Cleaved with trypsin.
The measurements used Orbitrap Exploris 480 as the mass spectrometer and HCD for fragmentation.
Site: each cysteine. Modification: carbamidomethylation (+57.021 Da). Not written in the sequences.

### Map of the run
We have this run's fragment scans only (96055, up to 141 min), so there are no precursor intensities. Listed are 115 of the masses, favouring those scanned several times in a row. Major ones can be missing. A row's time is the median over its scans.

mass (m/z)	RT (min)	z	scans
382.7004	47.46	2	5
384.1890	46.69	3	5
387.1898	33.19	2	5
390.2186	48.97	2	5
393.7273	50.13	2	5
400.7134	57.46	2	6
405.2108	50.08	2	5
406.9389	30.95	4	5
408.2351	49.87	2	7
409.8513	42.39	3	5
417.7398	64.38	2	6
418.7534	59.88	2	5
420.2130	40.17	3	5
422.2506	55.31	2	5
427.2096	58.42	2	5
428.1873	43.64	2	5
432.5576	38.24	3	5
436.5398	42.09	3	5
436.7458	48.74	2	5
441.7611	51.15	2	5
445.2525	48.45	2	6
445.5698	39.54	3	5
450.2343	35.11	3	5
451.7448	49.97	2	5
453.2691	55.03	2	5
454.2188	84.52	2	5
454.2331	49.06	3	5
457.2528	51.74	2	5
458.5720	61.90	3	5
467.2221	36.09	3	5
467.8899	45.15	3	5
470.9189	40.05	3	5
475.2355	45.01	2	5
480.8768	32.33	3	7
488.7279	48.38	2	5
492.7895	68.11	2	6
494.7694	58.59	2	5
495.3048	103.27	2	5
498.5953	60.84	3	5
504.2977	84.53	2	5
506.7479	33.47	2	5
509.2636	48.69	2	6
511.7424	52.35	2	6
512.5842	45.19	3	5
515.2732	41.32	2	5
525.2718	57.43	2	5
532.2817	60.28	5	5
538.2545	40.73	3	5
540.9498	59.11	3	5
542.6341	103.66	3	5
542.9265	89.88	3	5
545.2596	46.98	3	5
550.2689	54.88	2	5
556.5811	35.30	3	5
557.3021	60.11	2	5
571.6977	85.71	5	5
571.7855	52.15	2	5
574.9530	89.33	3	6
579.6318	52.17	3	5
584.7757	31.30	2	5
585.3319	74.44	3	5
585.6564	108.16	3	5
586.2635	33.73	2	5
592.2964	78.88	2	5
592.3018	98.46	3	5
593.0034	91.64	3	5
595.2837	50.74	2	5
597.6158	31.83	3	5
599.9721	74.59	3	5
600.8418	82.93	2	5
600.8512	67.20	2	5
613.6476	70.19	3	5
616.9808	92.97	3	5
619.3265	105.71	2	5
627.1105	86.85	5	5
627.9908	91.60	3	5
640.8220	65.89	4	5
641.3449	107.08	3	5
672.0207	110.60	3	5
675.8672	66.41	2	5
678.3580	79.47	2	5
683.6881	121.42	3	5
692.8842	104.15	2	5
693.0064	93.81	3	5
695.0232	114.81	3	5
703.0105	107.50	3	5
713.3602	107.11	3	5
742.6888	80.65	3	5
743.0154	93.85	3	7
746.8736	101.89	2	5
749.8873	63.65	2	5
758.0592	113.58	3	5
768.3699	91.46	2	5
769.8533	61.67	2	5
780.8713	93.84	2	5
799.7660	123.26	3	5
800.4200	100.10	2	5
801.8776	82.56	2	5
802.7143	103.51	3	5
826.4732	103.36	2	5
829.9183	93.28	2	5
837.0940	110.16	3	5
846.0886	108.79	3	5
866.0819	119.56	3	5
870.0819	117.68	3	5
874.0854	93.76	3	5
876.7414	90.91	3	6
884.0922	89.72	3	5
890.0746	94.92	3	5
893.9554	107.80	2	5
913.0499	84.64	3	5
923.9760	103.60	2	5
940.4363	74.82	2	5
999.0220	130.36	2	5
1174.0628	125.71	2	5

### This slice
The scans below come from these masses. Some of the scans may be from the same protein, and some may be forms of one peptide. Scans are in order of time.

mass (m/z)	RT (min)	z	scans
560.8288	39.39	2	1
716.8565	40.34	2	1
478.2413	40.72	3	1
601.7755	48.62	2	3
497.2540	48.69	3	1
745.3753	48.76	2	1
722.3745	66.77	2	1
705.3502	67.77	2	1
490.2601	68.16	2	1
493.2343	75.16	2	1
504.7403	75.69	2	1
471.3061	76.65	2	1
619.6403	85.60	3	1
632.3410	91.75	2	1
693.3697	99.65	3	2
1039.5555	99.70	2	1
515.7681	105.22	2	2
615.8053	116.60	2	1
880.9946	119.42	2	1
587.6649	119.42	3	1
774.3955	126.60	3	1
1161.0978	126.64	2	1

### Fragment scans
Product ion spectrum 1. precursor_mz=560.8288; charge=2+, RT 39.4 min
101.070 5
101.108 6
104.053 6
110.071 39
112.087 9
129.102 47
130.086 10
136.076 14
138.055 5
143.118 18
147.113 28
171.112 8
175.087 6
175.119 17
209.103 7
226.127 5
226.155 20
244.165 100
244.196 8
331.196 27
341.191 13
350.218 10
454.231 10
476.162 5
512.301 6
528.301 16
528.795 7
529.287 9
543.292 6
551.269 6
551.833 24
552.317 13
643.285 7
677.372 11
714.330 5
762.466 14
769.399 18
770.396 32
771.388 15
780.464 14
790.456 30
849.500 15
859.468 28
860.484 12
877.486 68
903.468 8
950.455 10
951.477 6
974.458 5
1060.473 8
Identified fragments: 101.108 imm K, 112.087 imm R-NH3, 129.102 y1-H2O, 130.086 y1-NH3, 147.113 y1, 226.155 y2-H2O, 244.165 y2, 331.196 y3, 341.191 b3, 512.301 y10++, 552.317 precursor-NH3++, 677.372 b7, 762.466 a8, 780.464 y8, 790.456 b8, 859.468 b9-H2O, 877.486 b9
Best candidate: PSRPPAALSPK
Chance of being right: 95%

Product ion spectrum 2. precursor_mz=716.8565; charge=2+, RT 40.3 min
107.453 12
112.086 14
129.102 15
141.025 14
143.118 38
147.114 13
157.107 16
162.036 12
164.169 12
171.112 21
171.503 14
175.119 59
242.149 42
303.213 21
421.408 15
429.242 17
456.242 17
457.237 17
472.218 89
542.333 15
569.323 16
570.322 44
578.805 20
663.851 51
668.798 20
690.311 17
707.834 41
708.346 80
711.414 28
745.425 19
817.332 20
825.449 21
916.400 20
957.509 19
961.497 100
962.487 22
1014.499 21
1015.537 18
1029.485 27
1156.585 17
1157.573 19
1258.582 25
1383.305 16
Identified fragments: 112.086 imm R-NH3, 157.107 y1-H2O, 175.119 y1, 472.218 b4, 708.346 precursor-NH3++, 745.425 y6, 817.332 b7, 916.400 b8, 961.497 y8, 1029.485 b9, 1258.582 b11
Best candidate: RAEDSEEVIQTR
Chance of being right: 99%

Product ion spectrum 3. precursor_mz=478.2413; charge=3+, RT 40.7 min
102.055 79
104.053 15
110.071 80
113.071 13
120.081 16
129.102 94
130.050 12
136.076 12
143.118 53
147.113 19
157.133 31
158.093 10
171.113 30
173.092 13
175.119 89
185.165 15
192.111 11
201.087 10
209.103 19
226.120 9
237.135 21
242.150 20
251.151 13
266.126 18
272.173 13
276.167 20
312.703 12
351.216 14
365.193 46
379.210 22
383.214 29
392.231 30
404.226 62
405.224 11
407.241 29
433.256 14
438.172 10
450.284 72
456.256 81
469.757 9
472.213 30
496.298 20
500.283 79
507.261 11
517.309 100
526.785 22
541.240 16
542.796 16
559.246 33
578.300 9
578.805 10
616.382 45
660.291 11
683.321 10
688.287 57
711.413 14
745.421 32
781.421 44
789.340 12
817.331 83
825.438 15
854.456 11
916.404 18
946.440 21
The same neutral mass as scan 2, in a different charge state and at about the same time. Recurring here: that scan's b4, b7, b8, y1 and y6.
Identified fragments: 102.055 imm E, 158.093 y1-NH3, 175.119 y1, 276.167 y2, 404.226 y3, 472.213 b4, 500.283 y4-NH3, 517.309 y4, 541.240 b5-H2O, 559.246 b5, 616.382 y5, 660.291 a6, 688.287 b6, 745.421 y6, 789.340 a7, 817.331 b7, 916.404 b8
Best candidate: RAEDSEEVIQTR
Chance of being right: 99%

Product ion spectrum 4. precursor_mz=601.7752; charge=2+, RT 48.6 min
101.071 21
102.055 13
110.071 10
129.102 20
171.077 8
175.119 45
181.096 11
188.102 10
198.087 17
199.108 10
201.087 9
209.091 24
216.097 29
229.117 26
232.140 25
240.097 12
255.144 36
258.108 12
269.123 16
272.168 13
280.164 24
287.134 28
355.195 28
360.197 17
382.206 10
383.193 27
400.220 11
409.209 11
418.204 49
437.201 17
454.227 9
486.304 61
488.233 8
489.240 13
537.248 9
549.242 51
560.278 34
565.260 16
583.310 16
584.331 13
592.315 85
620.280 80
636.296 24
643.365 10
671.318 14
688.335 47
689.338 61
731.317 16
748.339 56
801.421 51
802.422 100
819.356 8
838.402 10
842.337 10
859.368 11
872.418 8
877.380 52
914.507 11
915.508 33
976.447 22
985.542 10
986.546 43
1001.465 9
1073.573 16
Identified fragments: 101.071 imm Q, 102.055 a1, 175.119 y1, 199.108 a2, 209.091 b2-H2O, 232.140 y2, 418.204 y4, 437.201 b4-H2O, 454.227 int(PVEQ), 549.242 y5, 565.260 b5-H2O, 620.280 y6, 636.296 b6-H2O, 731.317 y7-NH3, 748.339 y7, 859.368 y8-H2O, 877.380 y8, 976.447 y9
Best candidate: EPVEQAMGEGR
Chance of being right: 99%
Probable co-eluting peptide: QSAILQAEGQR, 2+, precursor 600.82. Ions: 216.097 b2, 287.134 b3, 360.197 y3, 400.220 b4, 489.240 y4, 560.278 y5, 688.335 y6, 801.421 y7, 914.507 y8, 985.542 y9

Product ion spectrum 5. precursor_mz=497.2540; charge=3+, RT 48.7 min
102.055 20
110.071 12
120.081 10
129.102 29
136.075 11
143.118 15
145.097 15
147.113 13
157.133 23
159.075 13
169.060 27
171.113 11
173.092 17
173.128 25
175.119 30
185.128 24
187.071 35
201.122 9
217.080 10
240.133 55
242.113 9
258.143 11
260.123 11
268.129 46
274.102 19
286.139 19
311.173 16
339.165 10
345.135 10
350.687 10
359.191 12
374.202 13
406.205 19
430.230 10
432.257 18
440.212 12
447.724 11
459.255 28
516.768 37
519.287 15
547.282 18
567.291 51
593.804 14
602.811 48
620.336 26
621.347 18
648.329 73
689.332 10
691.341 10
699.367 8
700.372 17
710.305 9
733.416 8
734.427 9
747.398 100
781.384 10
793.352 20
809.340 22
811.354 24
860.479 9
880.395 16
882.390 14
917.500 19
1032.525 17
Identified fragments: 102.055 a1, 143.118 int(VA-CO), 145.097 int(AT-CO), 159.075 a2, 169.060 b2-H2O, 171.113 int(VA), 173.092 int(AT), 173.128 int(VT-CO), 175.119 y1, 187.071 b2, 201.122 int(VT), 217.080 int(TD), 258.143 a3, 268.129 b3-H2O, 274.102 int(TDG), 286.139 b3, 339.165 b4-H2O, 374.202 y6++, 432.257 y3, 440.212 b5-H2O, 459.255 y8++, 516.768 y9++, 547.282 y4, 567.291 y10++, 593.804 b12++, 602.811 y11++, 648.329 y5, 747.398 y6, 860.479 y7, 917.500 y8, 1032.525 y9
Best candidate: EGVATDGIVTDKER
Chance of being right: 99%
Probable co-eluting peptide: TGTLTIGSSR, 2+, precursor 496.77. Ions: 260.123 b3, 406.205 y4, 519.287 y5, 620.336 y6, 733.416 y7

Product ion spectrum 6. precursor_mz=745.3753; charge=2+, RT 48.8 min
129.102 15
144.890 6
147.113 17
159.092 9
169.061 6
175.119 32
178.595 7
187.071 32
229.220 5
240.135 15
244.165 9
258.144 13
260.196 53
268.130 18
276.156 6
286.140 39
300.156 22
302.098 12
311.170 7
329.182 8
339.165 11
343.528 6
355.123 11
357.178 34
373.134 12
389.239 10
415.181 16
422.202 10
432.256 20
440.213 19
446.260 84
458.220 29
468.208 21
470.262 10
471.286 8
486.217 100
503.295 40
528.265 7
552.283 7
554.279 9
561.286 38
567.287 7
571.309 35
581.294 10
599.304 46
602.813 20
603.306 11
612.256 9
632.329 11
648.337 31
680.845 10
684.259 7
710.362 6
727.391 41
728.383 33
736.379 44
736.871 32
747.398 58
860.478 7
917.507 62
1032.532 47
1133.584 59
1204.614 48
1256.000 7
The same neutral mass as scan 5, at another charge and at about the same time. Shared peaks include that scan's y3, y5, y6, y7, y8, y9, y10++ and y11++.
Identified fragments: 169.061 b2-H2O, 175.119 y1, 187.071 b2, 258.144 a3, 268.130 b3-H2O, 286.140 b3, 329.182 a4, 339.165 b4-H2O, 357.178 b4, 432.256 y3, 440.213 b5-H2O, 458.220 b5, 567.287 y10++, 602.813 y11++, 612.256 b7-H2O, 648.337 y5, 680.845 y13++, 736.379 precursor-H2O++, 736.871 precursor-NH3++, 747.398 y6, 860.478 y7, 917.507 y8, 1032.532 y9, 1133.584 y10, 1204.614 y11
Best candidate: EGVATDGIVTDKER
Chance of being right: 99%

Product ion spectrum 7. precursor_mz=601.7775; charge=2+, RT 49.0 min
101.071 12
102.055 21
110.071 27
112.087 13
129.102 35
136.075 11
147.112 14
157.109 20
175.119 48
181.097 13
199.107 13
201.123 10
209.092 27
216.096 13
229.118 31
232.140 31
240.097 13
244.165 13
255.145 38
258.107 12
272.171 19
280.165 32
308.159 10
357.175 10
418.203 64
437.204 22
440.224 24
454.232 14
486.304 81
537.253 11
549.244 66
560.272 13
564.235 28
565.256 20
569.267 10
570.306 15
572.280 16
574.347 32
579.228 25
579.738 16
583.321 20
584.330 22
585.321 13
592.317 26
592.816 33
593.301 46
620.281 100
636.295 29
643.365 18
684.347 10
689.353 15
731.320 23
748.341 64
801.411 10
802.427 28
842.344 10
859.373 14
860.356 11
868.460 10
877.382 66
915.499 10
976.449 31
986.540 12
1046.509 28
Same precursor as scan 4 and at about the same time. The peaks in common include that scan's y1, y2, y4, y5, y6, y7, y8 and y9.
Identified fragments: 101.071 imm Q, 102.055 a1, 112.087 imm R-NH3, 157.109 y1-H2O, 175.119 y1, 199.107 a2, 201.123 int(VE-CO), 209.092 b2-H2O, 229.118 int(VE), 232.140 y2, 240.097 int(EQ-H2O), 258.107 int(EQ), 308.159 b3-H2O, 357.175 int(VEQ), 418.203 y4, 437.204 b4-H2O, 454.232 int(PVEQ), 537.253 y10++, 549.244 y5, 565.256 b5-H2O, 620.281 y6, 636.295 b6-H2O, 731.320 y7-NH3, 748.341 y7, 859.373 y8-H2O, 860.356 y8-NH3, 877.382 y8, 976.449 y9
Best candidate: EPVEQAMGEGR
Chance of being right: 99%

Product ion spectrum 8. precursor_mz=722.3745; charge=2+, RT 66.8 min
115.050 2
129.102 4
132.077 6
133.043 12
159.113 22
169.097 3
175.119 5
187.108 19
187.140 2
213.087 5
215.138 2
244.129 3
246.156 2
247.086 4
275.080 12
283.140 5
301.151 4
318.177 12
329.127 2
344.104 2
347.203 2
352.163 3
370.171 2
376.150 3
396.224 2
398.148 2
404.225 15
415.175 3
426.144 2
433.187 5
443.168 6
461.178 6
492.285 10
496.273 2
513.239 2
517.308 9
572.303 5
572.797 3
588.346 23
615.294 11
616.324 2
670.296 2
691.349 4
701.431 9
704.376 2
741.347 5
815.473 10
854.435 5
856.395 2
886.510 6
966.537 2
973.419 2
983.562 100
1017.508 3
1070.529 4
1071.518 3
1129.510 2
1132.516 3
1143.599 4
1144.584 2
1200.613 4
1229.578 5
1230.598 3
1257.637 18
Identified fragments: 115.050 int(GG), 133.043 imm C(cam), 159.113 a2, 169.097 b2-H2O, 175.119 y1, 187.108 b2, 244.129 b3, 246.156 y2, 275.080 int(GGC), 283.140 b4-H2O, 301.151 b4, 329.127 int(CPA), 347.203 y3, 396.224 int(PANI), 404.225 y4, 433.187 a5, 443.168 b5-H2O, 461.178 b5, 492.285 y10++, 517.308 y5, 572.303 y11++, 588.346 y6, 701.431 y7, 815.473 y8, 856.395 b9, 886.510 y9, 966.537 y10-NH3, 983.562 y10, 1143.599 y11, 1200.613 y12, 1257.637 y13
Best candidate: SVGGCPANIAIGTAR
Chance of being right: 99%
Probable co-eluting peptide: DVPDYIEVDHNK, 2+, precursor 722.34. Ions: 513.239 y4, 741.347 y6, 854.435 y7, 1229.578 y10

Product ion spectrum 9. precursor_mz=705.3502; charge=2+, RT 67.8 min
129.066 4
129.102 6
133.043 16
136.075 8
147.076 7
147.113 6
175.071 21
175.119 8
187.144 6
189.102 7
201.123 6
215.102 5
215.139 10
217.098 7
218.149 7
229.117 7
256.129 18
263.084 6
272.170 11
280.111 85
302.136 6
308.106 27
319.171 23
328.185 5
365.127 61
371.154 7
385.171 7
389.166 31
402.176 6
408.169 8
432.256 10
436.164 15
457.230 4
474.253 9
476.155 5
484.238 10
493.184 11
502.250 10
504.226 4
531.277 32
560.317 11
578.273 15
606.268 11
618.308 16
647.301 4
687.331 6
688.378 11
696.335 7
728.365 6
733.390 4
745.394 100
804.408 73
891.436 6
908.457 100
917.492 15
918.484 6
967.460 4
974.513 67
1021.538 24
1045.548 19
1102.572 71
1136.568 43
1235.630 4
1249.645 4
Identified fragments: 136.075 imm Y, 147.076 a2, 175.071 b2, 175.119 y1, 256.129 b3-H2O, 302.136 int(SVD), 319.171 y3, 328.185 int(VDL), 371.154 b4-H2O, 389.166 b4, 432.256 y4, 474.253 a5, 484.238 b5-H2O, 502.250 b5, 560.317 y5, 647.301 b6-H2O, 688.378 y6, 728.365 y7-NH3, 745.394 y7, 891.436 y8-NH3, 908.457 y8, 1021.538 y9, 1136.568 y10, 1235.630 y11
Best candidate: SSVDLYGQQIGSR
Chance of being right: 90%
Probable co-eluting peptide: CFGAGIVSSPSEAK, 2+, precursor 705.34. Ions: 147.113 y1, 218.149 y2, 308.106 b2, 365.127 b3, 436.164 b4, 493.184 b5, 531.277 y5, 606.268 b6, 618.308 y6, 804.408 y8, 917.492 y9, 974.513 y10, 1045.548 y11, 1102.572 y12, 1249.645 y13

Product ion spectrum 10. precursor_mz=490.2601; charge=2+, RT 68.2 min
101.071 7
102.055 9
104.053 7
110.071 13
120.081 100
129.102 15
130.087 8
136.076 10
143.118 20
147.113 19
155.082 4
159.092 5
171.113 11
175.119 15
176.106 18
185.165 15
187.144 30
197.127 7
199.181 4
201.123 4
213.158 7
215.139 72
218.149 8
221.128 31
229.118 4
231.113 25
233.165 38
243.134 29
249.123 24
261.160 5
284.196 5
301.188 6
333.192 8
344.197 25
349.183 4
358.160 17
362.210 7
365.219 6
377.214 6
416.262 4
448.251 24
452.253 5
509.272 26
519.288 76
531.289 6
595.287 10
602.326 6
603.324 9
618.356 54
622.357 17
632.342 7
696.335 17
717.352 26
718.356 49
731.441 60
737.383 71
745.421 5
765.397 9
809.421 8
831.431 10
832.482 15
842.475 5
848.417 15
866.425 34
Identified fragments: 102.055 imm E, 120.081 imm F, 129.102 y1-H2O, 130.087 y1-NH3, 147.113 y1, 201.123 y2-NH3, 215.139 a2, 218.149 y2, 243.134 b2, 358.160 b3, 365.219 y3, 452.253 y4, 509.272 y5, 622.357 y6, 737.383 y7, 848.417 y8-H2O, 866.425 y8
Best candidate: LEDIGSFAK
Chance of being right: 99%
Probable co-eluting peptide: FTLVAATTR, 2+, precursor 490.28. Ions: 175.119 y1, 249.123 b2, 362.210 b3, 377.214 y3, 448.251 y4, 519.288 y5, 618.356 y6, 731.441 y7

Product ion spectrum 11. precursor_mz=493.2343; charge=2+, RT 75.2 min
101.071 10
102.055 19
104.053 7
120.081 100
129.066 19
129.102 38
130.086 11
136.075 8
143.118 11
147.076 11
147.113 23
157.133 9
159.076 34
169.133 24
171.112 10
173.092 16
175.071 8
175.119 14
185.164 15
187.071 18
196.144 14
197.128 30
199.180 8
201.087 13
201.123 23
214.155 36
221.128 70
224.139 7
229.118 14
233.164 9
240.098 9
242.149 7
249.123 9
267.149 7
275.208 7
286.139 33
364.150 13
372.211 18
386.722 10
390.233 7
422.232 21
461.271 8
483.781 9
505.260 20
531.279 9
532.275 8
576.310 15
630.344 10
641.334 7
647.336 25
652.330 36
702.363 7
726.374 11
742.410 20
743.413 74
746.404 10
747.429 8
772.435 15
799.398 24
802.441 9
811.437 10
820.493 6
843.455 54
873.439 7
Identified fragments: 120.081 imm F, 129.102 y1-H2O, 130.086 y1-NH3, 147.113 y1, 159.076 a2, 187.071 b2, 390.233 y4, 505.260 y5, 652.330 y6, 799.398 y7
Best candidate: DAFFDAATK
Chance of being right: 99%
Probable co-eluting peptide: TFDIGVPVADGEKK, 3+, precursor 492.60. Ions: 249.123 b2, 275.208 y2, 364.150 b3, 461.271 y4, 647.336 y6, 746.404 y7, 843.455 y8

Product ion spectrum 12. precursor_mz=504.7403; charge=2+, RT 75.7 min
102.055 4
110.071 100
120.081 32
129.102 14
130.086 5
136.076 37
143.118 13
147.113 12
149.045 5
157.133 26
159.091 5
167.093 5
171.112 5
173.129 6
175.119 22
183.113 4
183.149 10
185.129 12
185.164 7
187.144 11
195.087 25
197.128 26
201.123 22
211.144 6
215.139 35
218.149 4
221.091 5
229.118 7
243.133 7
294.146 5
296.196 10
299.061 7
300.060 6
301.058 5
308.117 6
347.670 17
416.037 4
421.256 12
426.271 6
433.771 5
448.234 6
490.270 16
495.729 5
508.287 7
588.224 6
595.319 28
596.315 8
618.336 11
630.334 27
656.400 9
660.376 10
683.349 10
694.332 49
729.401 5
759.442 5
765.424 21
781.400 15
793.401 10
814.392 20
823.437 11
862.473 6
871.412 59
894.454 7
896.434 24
Identified fragments: 110.071 imm H, 120.081 imm F, 167.093 a2, 175.119 y1, 195.087 b2, 308.117 b3-H2O, 421.256 y3, 495.729 precursor-H2O++, 588.224 b5, 683.349 y5, 814.392 y6, 871.412 y7
Best candidate: HGMFDFVR
Chance of being right: 99%

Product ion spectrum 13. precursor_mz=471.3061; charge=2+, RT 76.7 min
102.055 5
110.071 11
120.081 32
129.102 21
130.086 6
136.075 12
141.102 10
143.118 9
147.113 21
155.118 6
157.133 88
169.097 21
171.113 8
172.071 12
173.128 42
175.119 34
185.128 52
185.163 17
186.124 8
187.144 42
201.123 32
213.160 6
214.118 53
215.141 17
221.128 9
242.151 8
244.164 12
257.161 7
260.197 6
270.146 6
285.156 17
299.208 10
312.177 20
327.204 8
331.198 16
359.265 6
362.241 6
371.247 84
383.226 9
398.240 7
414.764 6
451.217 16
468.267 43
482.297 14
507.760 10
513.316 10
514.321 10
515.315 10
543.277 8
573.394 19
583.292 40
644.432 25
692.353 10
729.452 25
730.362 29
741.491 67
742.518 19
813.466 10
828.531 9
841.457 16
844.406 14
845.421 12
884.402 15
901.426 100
Identified fragments: 129.102 y1-H2O, 130.086 y1-NH3, 147.113 y1, 173.128 a2, 201.123 b2, 260.197 y2, 270.146 int(PAT), 359.265 y3, 362.241 y7-H2O++, 371.247 y7++, 383.226 int(PATI), 414.764 y8++, 482.297 int(PATIV), 573.394 y5, 644.432 y6, 741.491 y7
Best candidate: LSPATIVLK
Chance of being right: 99%
Probable co-eluting peptide: GGVIAIGNFDGVHR, 3+, precursor 471.25. Ions: 175.119 y1, 214.118 b3, 312.177 y2, 327.204 b4, 398.240 b5, 468.267 y4, 583.292 y5, 730.362 y6, 844.406 y7, 901.426 y8

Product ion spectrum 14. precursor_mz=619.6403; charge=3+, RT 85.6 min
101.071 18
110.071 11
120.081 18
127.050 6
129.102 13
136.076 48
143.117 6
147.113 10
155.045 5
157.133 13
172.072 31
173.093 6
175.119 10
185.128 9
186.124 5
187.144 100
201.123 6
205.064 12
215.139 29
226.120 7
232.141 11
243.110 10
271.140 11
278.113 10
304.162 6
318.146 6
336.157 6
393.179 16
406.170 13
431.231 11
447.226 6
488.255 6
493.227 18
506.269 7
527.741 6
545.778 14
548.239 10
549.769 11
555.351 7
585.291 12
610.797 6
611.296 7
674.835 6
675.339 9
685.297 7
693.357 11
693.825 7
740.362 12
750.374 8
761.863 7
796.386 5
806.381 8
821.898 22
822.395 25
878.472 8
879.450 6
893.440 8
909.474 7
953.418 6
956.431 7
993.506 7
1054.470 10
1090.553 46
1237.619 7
Identified fragments: 101.071 imm Q, 120.081 imm F, 136.076 imm Y, 175.119 y1, 186.124 int(GK), 187.144 a2, 215.139 b2, 243.110 int(NQ), 278.113 int(YN), 406.170 int(YNQ), 431.231 y7-NH3++, 545.778 y9++, 610.797 y10-NH3++, 611.296 y10-NH3++ 13C, 674.835 y11-NH3++, 675.339 y11-NH3++ 13C, 693.357 y5, 740.362 y12++, 821.898 y13++, 822.395 y13++ 13C, 878.472 y7, 993.506 y8, 1090.553 y9, 1237.619 y10
Best candidate: TLYNQFPDGKEELFR
Chance of being right: 90%

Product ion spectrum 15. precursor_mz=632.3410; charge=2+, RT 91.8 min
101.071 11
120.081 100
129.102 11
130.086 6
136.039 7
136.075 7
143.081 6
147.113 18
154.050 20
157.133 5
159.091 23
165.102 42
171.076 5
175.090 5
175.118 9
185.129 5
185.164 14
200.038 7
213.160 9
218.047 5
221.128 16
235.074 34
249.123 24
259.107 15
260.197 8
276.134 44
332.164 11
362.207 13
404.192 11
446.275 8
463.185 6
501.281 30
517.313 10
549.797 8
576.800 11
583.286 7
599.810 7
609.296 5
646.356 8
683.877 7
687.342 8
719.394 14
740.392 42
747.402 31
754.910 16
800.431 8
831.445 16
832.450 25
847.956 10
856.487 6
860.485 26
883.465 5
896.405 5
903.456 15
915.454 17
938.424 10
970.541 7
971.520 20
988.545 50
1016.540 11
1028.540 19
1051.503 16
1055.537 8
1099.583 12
Identified fragments: 101.071 imm Q, 120.081 imm F, 129.102 y1-H2O, 130.086 y1-NH3, 147.113 y1, 159.091 imm W, 259.107 b2-NH3, 260.197 y2, 276.134 b2, 404.192 b3, 446.275 y3, 517.313 y4, 549.797 y9-H2O++, 646.356 y5, 747.402 y6, 860.485 y7, 970.541 y8-H2O, 971.520 y8-NH3, 988.545 y8, 1099.583 y9-NH3
Best candidate: FQQLTEAWLK
Chance of being right: 99%
Probable co-eluting peptide: SM[Oxidation]LDLADPAWK, 2+, precursor 631.81. Ions: 235.074 b2, 463.185 b4, 501.281 y4, 687.342 y6, 800.431 y7, 915.454 y8, 1028.540 y9

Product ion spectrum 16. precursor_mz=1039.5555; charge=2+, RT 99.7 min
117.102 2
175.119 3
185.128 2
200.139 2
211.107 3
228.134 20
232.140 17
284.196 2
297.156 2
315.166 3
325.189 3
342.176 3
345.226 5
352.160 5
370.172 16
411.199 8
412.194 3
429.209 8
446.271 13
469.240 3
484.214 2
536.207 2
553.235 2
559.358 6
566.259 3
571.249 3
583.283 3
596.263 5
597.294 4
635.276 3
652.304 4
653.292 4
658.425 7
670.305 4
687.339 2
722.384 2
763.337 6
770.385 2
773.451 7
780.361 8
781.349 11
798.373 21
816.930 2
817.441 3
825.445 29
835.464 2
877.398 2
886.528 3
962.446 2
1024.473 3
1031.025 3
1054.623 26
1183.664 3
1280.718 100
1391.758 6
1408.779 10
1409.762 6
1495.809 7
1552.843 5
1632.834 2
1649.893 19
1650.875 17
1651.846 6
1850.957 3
Identified fragments: 175.119 y1, 185.128 int(AL), 200.139 a2, 211.107 b2-NH3, 228.134 b2, 232.140 y2, 297.156 b3-H2O, 315.166 b3, 345.226 y3, 370.172 int(PGSQ), 411.199 b4-H2O, 429.209 b4, 446.271 y4, 559.358 y5, 566.259 b6-NH3, 583.283 b6, 596.263 int(PGSQPE), 652.304 b7-H2O, 653.292 b7-NH3, 658.425 y6, 773.451 y7, 780.361 b8-H2O, 781.349 b8-NH3, 798.373 b8, 816.930 y16-NH3++, 825.445 y16++, 886.528 y8, 1024.473 b10, 1031.025 precursor-NH3++, 1054.623 y10, 1183.664 y11, 1280.718 y12, 1391.758 y13-NH3, 1408.779 y13, 1495.809 y14, 1552.843 y15, 1632.834 b16, 1649.893 y16, 1850.957 y18
Best candidate: VQSNPGSQPEPALDVITIGR
Chance of being right: 90%

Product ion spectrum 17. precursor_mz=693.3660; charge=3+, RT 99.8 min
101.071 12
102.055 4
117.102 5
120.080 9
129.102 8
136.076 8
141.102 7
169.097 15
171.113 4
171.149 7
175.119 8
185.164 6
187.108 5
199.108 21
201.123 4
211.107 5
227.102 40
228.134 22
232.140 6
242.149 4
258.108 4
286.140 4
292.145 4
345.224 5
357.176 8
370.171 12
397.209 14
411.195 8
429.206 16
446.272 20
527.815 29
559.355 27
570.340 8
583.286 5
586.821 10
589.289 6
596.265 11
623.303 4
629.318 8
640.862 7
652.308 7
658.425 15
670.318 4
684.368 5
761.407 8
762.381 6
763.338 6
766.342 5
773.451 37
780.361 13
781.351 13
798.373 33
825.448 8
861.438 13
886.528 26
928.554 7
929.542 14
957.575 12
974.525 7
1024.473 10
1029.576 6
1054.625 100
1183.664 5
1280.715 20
Same neutral mass as scan 16, at another charge and at about the same time. Shared peaks include that scan's y5, y6, y7, y8, y10, y11, y12 and y16++.
Identified fragments: 101.071 imm Q, 102.055 imm E, 141.102 int(PA-CO), 169.097 int(PA), 171.113 int(IG), 175.119 y1, 199.108 int(PE-CO), 211.107 b2-NH3, 227.102 int(PE), 228.134 b2, 232.140 y2, 345.224 y3, 370.171 int(PGSQ), 397.209 int(PALD), 411.195 b4-H2O, 429.206 b4, 446.272 y4, 527.815 y10++, 559.355 y5, 583.286 b6, 596.265 int(PGSQPE), 623.303 int(PEPALD), 640.862 y12++, 652.308 b7-H2O, 658.425 y6, 670.318 b7, 773.451 y7, 780.361 b8-H2O, 781.351 b8-NH3, 798.373 b8, 825.448 y16++, 886.528 y8, 957.575 y9, 1024.473 b10, 1054.625 y10, 1183.664 y11, 1280.715 y12
Best candidate: VQSNPGSQPEPALDVITIGR
Chance of being right: 99%

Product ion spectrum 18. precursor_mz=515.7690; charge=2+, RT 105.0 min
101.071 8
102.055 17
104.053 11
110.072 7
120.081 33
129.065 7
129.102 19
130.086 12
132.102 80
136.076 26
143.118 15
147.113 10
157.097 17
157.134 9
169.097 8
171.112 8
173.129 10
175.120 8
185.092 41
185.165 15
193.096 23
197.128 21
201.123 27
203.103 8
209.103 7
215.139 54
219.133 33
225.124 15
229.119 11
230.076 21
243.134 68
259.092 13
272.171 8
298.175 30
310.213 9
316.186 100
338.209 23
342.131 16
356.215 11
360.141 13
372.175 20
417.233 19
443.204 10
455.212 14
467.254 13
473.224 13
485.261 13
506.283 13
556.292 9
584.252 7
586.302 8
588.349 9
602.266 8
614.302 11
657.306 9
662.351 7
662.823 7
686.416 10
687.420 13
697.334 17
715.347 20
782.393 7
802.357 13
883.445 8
Identified fragments: 102.055 a1, 132.102 y1, 157.097 int(PS-CO), 185.092 int(PS), 201.123 y2-H2O, 215.139 a2, 219.133 y2, 225.124 b2-H2O, 243.134 b2, 259.092 int(EE), 298.175 y3-H2O, 316.186 y3, 338.209 b3-H2O, 342.131 int(EET-H2O), 356.215 b3, 360.141 int(EET), 372.175 int(LEE), 417.233 y4, 467.254 b4-H2O, 473.224 int(LEET), 485.261 b4, 614.302 b5, 657.306 y6-H2O, 697.334 b6-H2O, 715.347 b6
Best candidate: ELLEETPSL
Chance of being right: 99%

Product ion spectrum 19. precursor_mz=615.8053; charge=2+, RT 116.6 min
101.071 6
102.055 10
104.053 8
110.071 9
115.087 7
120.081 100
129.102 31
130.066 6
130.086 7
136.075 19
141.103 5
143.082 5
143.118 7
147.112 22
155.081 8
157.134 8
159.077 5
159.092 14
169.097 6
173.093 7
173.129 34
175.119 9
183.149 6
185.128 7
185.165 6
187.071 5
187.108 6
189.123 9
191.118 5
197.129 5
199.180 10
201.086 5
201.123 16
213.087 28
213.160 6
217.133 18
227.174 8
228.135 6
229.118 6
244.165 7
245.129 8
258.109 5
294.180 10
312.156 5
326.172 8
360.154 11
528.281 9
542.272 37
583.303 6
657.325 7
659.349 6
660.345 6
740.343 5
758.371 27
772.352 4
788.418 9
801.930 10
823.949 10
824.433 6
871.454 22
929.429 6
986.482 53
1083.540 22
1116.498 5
Identified fragments: 102.055 imm E, 120.081 imm F, 129.102 y1-H2O, 130.086 y1-NH3, 147.112 y1, 201.123 int(DL-CO), 213.087 int(PD), 217.133 a2, 229.118 int(DL), 245.129 b2, 294.180 y2, 326.172 int(PDL), 360.154 b3, 528.281 y4, 542.272 y9++, 657.325 y5, 758.371 y6, 772.352 b7-H2O, 871.454 y7, 986.482 y8, 1083.540 y9
Best candidate: FPDLTESFFK
Chance of being right: 99%

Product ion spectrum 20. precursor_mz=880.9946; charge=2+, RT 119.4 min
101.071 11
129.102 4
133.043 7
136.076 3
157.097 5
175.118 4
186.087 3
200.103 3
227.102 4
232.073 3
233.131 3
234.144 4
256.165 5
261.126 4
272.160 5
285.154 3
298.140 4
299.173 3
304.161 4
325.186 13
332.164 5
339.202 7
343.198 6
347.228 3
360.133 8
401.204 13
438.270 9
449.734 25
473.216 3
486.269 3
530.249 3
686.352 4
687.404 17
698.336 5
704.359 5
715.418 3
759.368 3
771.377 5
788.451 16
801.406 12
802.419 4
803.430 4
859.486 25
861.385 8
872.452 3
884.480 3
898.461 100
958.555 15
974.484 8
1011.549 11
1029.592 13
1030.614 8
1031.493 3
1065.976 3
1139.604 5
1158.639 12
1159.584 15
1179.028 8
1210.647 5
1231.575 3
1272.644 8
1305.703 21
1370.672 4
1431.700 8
Identified fragments: 129.102 a2, 157.097 b2, 234.144 y2, 256.165 b3, 325.186 b4-H2O, 343.198 b4, 347.228 y3, 438.270 b5-H2O, 687.404 y7, 788.451 y8, 803.430 b8, 859.486 y9, 884.480 b9-H2O, 958.555 y10, 1029.592 y11, 1158.639 y12, 1305.703 y13
Best candidate: GVVSIFEAVATPTAALSK
Chance of being right: 99%
Probable co-eluting peptide: TGIEPEAYLGQICAQLPPSALEER, 3+, precursor 881.45. Ions: 175.118 y1, 272.160 b3, 304.161 y2, 401.204 b4, 698.336 b7, 704.359 y6, 801.406 y7, 898.461 y8, 974.484 b9, 1011.549 y9, 1139.604 y10, 1210.647 y11, 1272.644 b12, 1370.672 y12

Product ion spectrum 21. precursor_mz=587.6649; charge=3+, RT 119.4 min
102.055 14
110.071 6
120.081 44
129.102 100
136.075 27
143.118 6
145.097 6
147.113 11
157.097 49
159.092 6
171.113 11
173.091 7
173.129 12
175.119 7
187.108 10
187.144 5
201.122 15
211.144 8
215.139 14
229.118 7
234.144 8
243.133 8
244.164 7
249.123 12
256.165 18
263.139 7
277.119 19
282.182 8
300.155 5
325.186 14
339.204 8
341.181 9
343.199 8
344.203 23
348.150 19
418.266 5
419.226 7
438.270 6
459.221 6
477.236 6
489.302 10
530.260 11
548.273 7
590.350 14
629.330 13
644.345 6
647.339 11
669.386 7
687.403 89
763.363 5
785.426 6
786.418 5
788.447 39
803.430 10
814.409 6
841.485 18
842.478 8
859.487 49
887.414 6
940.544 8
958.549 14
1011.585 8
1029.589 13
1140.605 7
Same neutral mass as scan 20, at another charge and at about the same time. The peaks in common include that scan's b4, b8, y2, y7, y8, y9, y10 and y11.
Identified fragments: 102.055 imm E, 120.081 imm F, 129.102 a2, 143.118 int(AV-CO), 145.097 int(AT-CO), 147.113 y1, 157.097 b2, 171.113 int(AV), 173.091 int(AT), 187.108 int(VS), 201.122 y4-NH3++, 234.144 y2, 249.123 int(FE-CO), 256.165 b3, 277.119 int(FE), 300.155 int(EAV), 325.186 b4-H2O, 341.181 int(PTAA), 343.199 b4, 344.203 y7++, 418.266 y4, 438.270 b5-H2O, 477.236 int(SIFE), 489.302 y5, 590.350 y6, 644.345 y13-H2O++, 669.386 y7-H2O, 687.403 y7, 788.447 y8, 803.430 b8, 859.487 y9, 940.544 y10-H2O, 958.549 y10, 1011.585 y11-H2O, 1029.589 y11
Best candidate: GVVSIFEAVATPTAALSK
Chance of being right: 99%

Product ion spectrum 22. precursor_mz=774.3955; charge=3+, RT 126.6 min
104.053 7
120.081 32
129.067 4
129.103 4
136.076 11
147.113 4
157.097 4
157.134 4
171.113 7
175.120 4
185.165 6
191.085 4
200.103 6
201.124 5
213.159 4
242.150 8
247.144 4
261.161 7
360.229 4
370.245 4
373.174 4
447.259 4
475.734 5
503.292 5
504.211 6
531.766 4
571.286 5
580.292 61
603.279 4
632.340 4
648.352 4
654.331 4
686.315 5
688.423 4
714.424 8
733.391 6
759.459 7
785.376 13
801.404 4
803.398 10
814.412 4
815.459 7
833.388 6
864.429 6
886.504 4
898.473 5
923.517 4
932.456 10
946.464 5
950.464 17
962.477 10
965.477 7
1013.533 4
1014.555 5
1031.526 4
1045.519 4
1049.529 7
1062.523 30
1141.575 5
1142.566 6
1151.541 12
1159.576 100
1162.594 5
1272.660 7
Identified fragments: 104.053 imm M, 120.081 imm F, 175.120 y1, 185.165 int(VL-CO), 191.085 a2, 201.124 int(SI), 213.159 int(VL), 242.150 int(LQ), 247.144 int(FV), 261.161 int(IF), 360.229 int(IFV), 373.174 int(SADV), 447.259 int(VSIF), 503.292 y4, 504.211 b5, 531.766 y9++, 571.286 y10-H2O++, 580.292 y10++, 603.279 b6, 632.340 y5, 733.391 y6, 785.376 b8-H2O, 803.398 b8, 864.429 y7, 932.456 b9-H2O, 950.464 b9, 965.477 y8, 1031.526 b10-H2O, 1049.529 b10, 1062.523 y9, 1141.575 y10-H2O, 1159.576 y10, 1272.660 y11
Best candidate: MSADVVSIFVLPPTMTELQSR
Chance of being right: 90%

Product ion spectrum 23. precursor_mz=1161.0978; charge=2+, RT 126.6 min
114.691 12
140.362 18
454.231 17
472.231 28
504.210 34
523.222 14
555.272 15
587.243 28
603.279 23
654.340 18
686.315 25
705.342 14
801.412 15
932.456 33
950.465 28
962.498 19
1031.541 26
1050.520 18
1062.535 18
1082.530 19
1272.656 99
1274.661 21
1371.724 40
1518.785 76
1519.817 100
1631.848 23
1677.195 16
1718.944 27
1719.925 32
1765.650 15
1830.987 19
The same neutral mass as scan 22, at another charge and at about the same time. Recurring here: scan 22's b5, b6, b9, y9 and y11.
Identified fragments: 504.210 b5, 603.279 b6, 932.456 b9-H2O, 950.465 b9, 1062.535 y9, 1272.656 y11, 1371.724 y12, 1518.785 y13
Best candidate: MSADVVSIFVLPPTMTELQSR
Chance of being right: 90%

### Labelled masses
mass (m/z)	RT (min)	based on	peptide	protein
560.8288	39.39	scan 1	PSRPPAALSPK	TetR family transcriptional regulatory protein (Q1M9K6)
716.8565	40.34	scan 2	RAEDSEEVIQTR	gmk
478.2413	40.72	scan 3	RAEDSEEVIQTR	gmk
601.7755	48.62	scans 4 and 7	EPVEQAMGEGR	gmk
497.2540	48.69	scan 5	EGVATDGIVTDKER	iolC
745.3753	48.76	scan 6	EGVATDGIVTDKER	iolC
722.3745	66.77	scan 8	SVGGCPANIAIGTAR	iolC
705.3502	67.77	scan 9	SSVDLYGQQIGSR	iolC
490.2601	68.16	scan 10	LEDIGSFAK	iolC
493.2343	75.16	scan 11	DAFFDAATK	iolC
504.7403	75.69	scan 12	HGMFDFVR	gmk
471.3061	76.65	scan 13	LSPATIVLK	iolC
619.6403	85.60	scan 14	TLYNQFPDGKEELFR	TetR family transcriptional regulatory protein (Q1M9K6)
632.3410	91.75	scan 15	FQQLTEAWLK	iolC
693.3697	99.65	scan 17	VQSNPGSQPEPALDVITIGR	iolC
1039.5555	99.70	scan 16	VQSNPGSQPEPALDVITIGR	iolC
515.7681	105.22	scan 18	ELLEETPSL	gmk
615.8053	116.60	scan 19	FPDLTESFFK	TetR family transcriptional regulatory protein (Q1M9K6)
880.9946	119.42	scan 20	GVVSIFEAVATPTAALSK	TetR family transcriptional regulatory protein (Q1M9K6)
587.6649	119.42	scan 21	GVVSIFEAVATPTAALSK	TetR family transcriptional regulatory protein (Q1M9K6)
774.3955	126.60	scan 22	MSADVVSIFVLPPTMTELQSR	gmk
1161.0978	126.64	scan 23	MSADVVSIFVLPPTMTELQSR	gmk

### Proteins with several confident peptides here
- Scans 1, 14, 19, 20 and 21: 4 peptides of TetR family transcriptional regulatory protein (pRL80046, Q1M9K6, Rhizobium johnstonii). These scans cover residues 2-30, 65-79 and 138-147 of its 229 residues.
- Scans 2, 3, 4, 7, 12, 18, 22 and 23: 5 peptides of Guanylate kinase (gmk, Q1MJ02, Rhizobium johnstonii). These scans cover residues 96-106, 124-144, 148-159 and 204-220 of its 220 residues.
- Scans 5, 6, 8, 9, 10, 11, 13, 15, 16 and 17: 8 peptides of Myo-inositol catabolism protein (iolC, Q1MJ70, Rhizobium johnstonii). These scans cover residues 2-58, 85-98, 242-250, 426-434 and 630-639 of its 644 residues.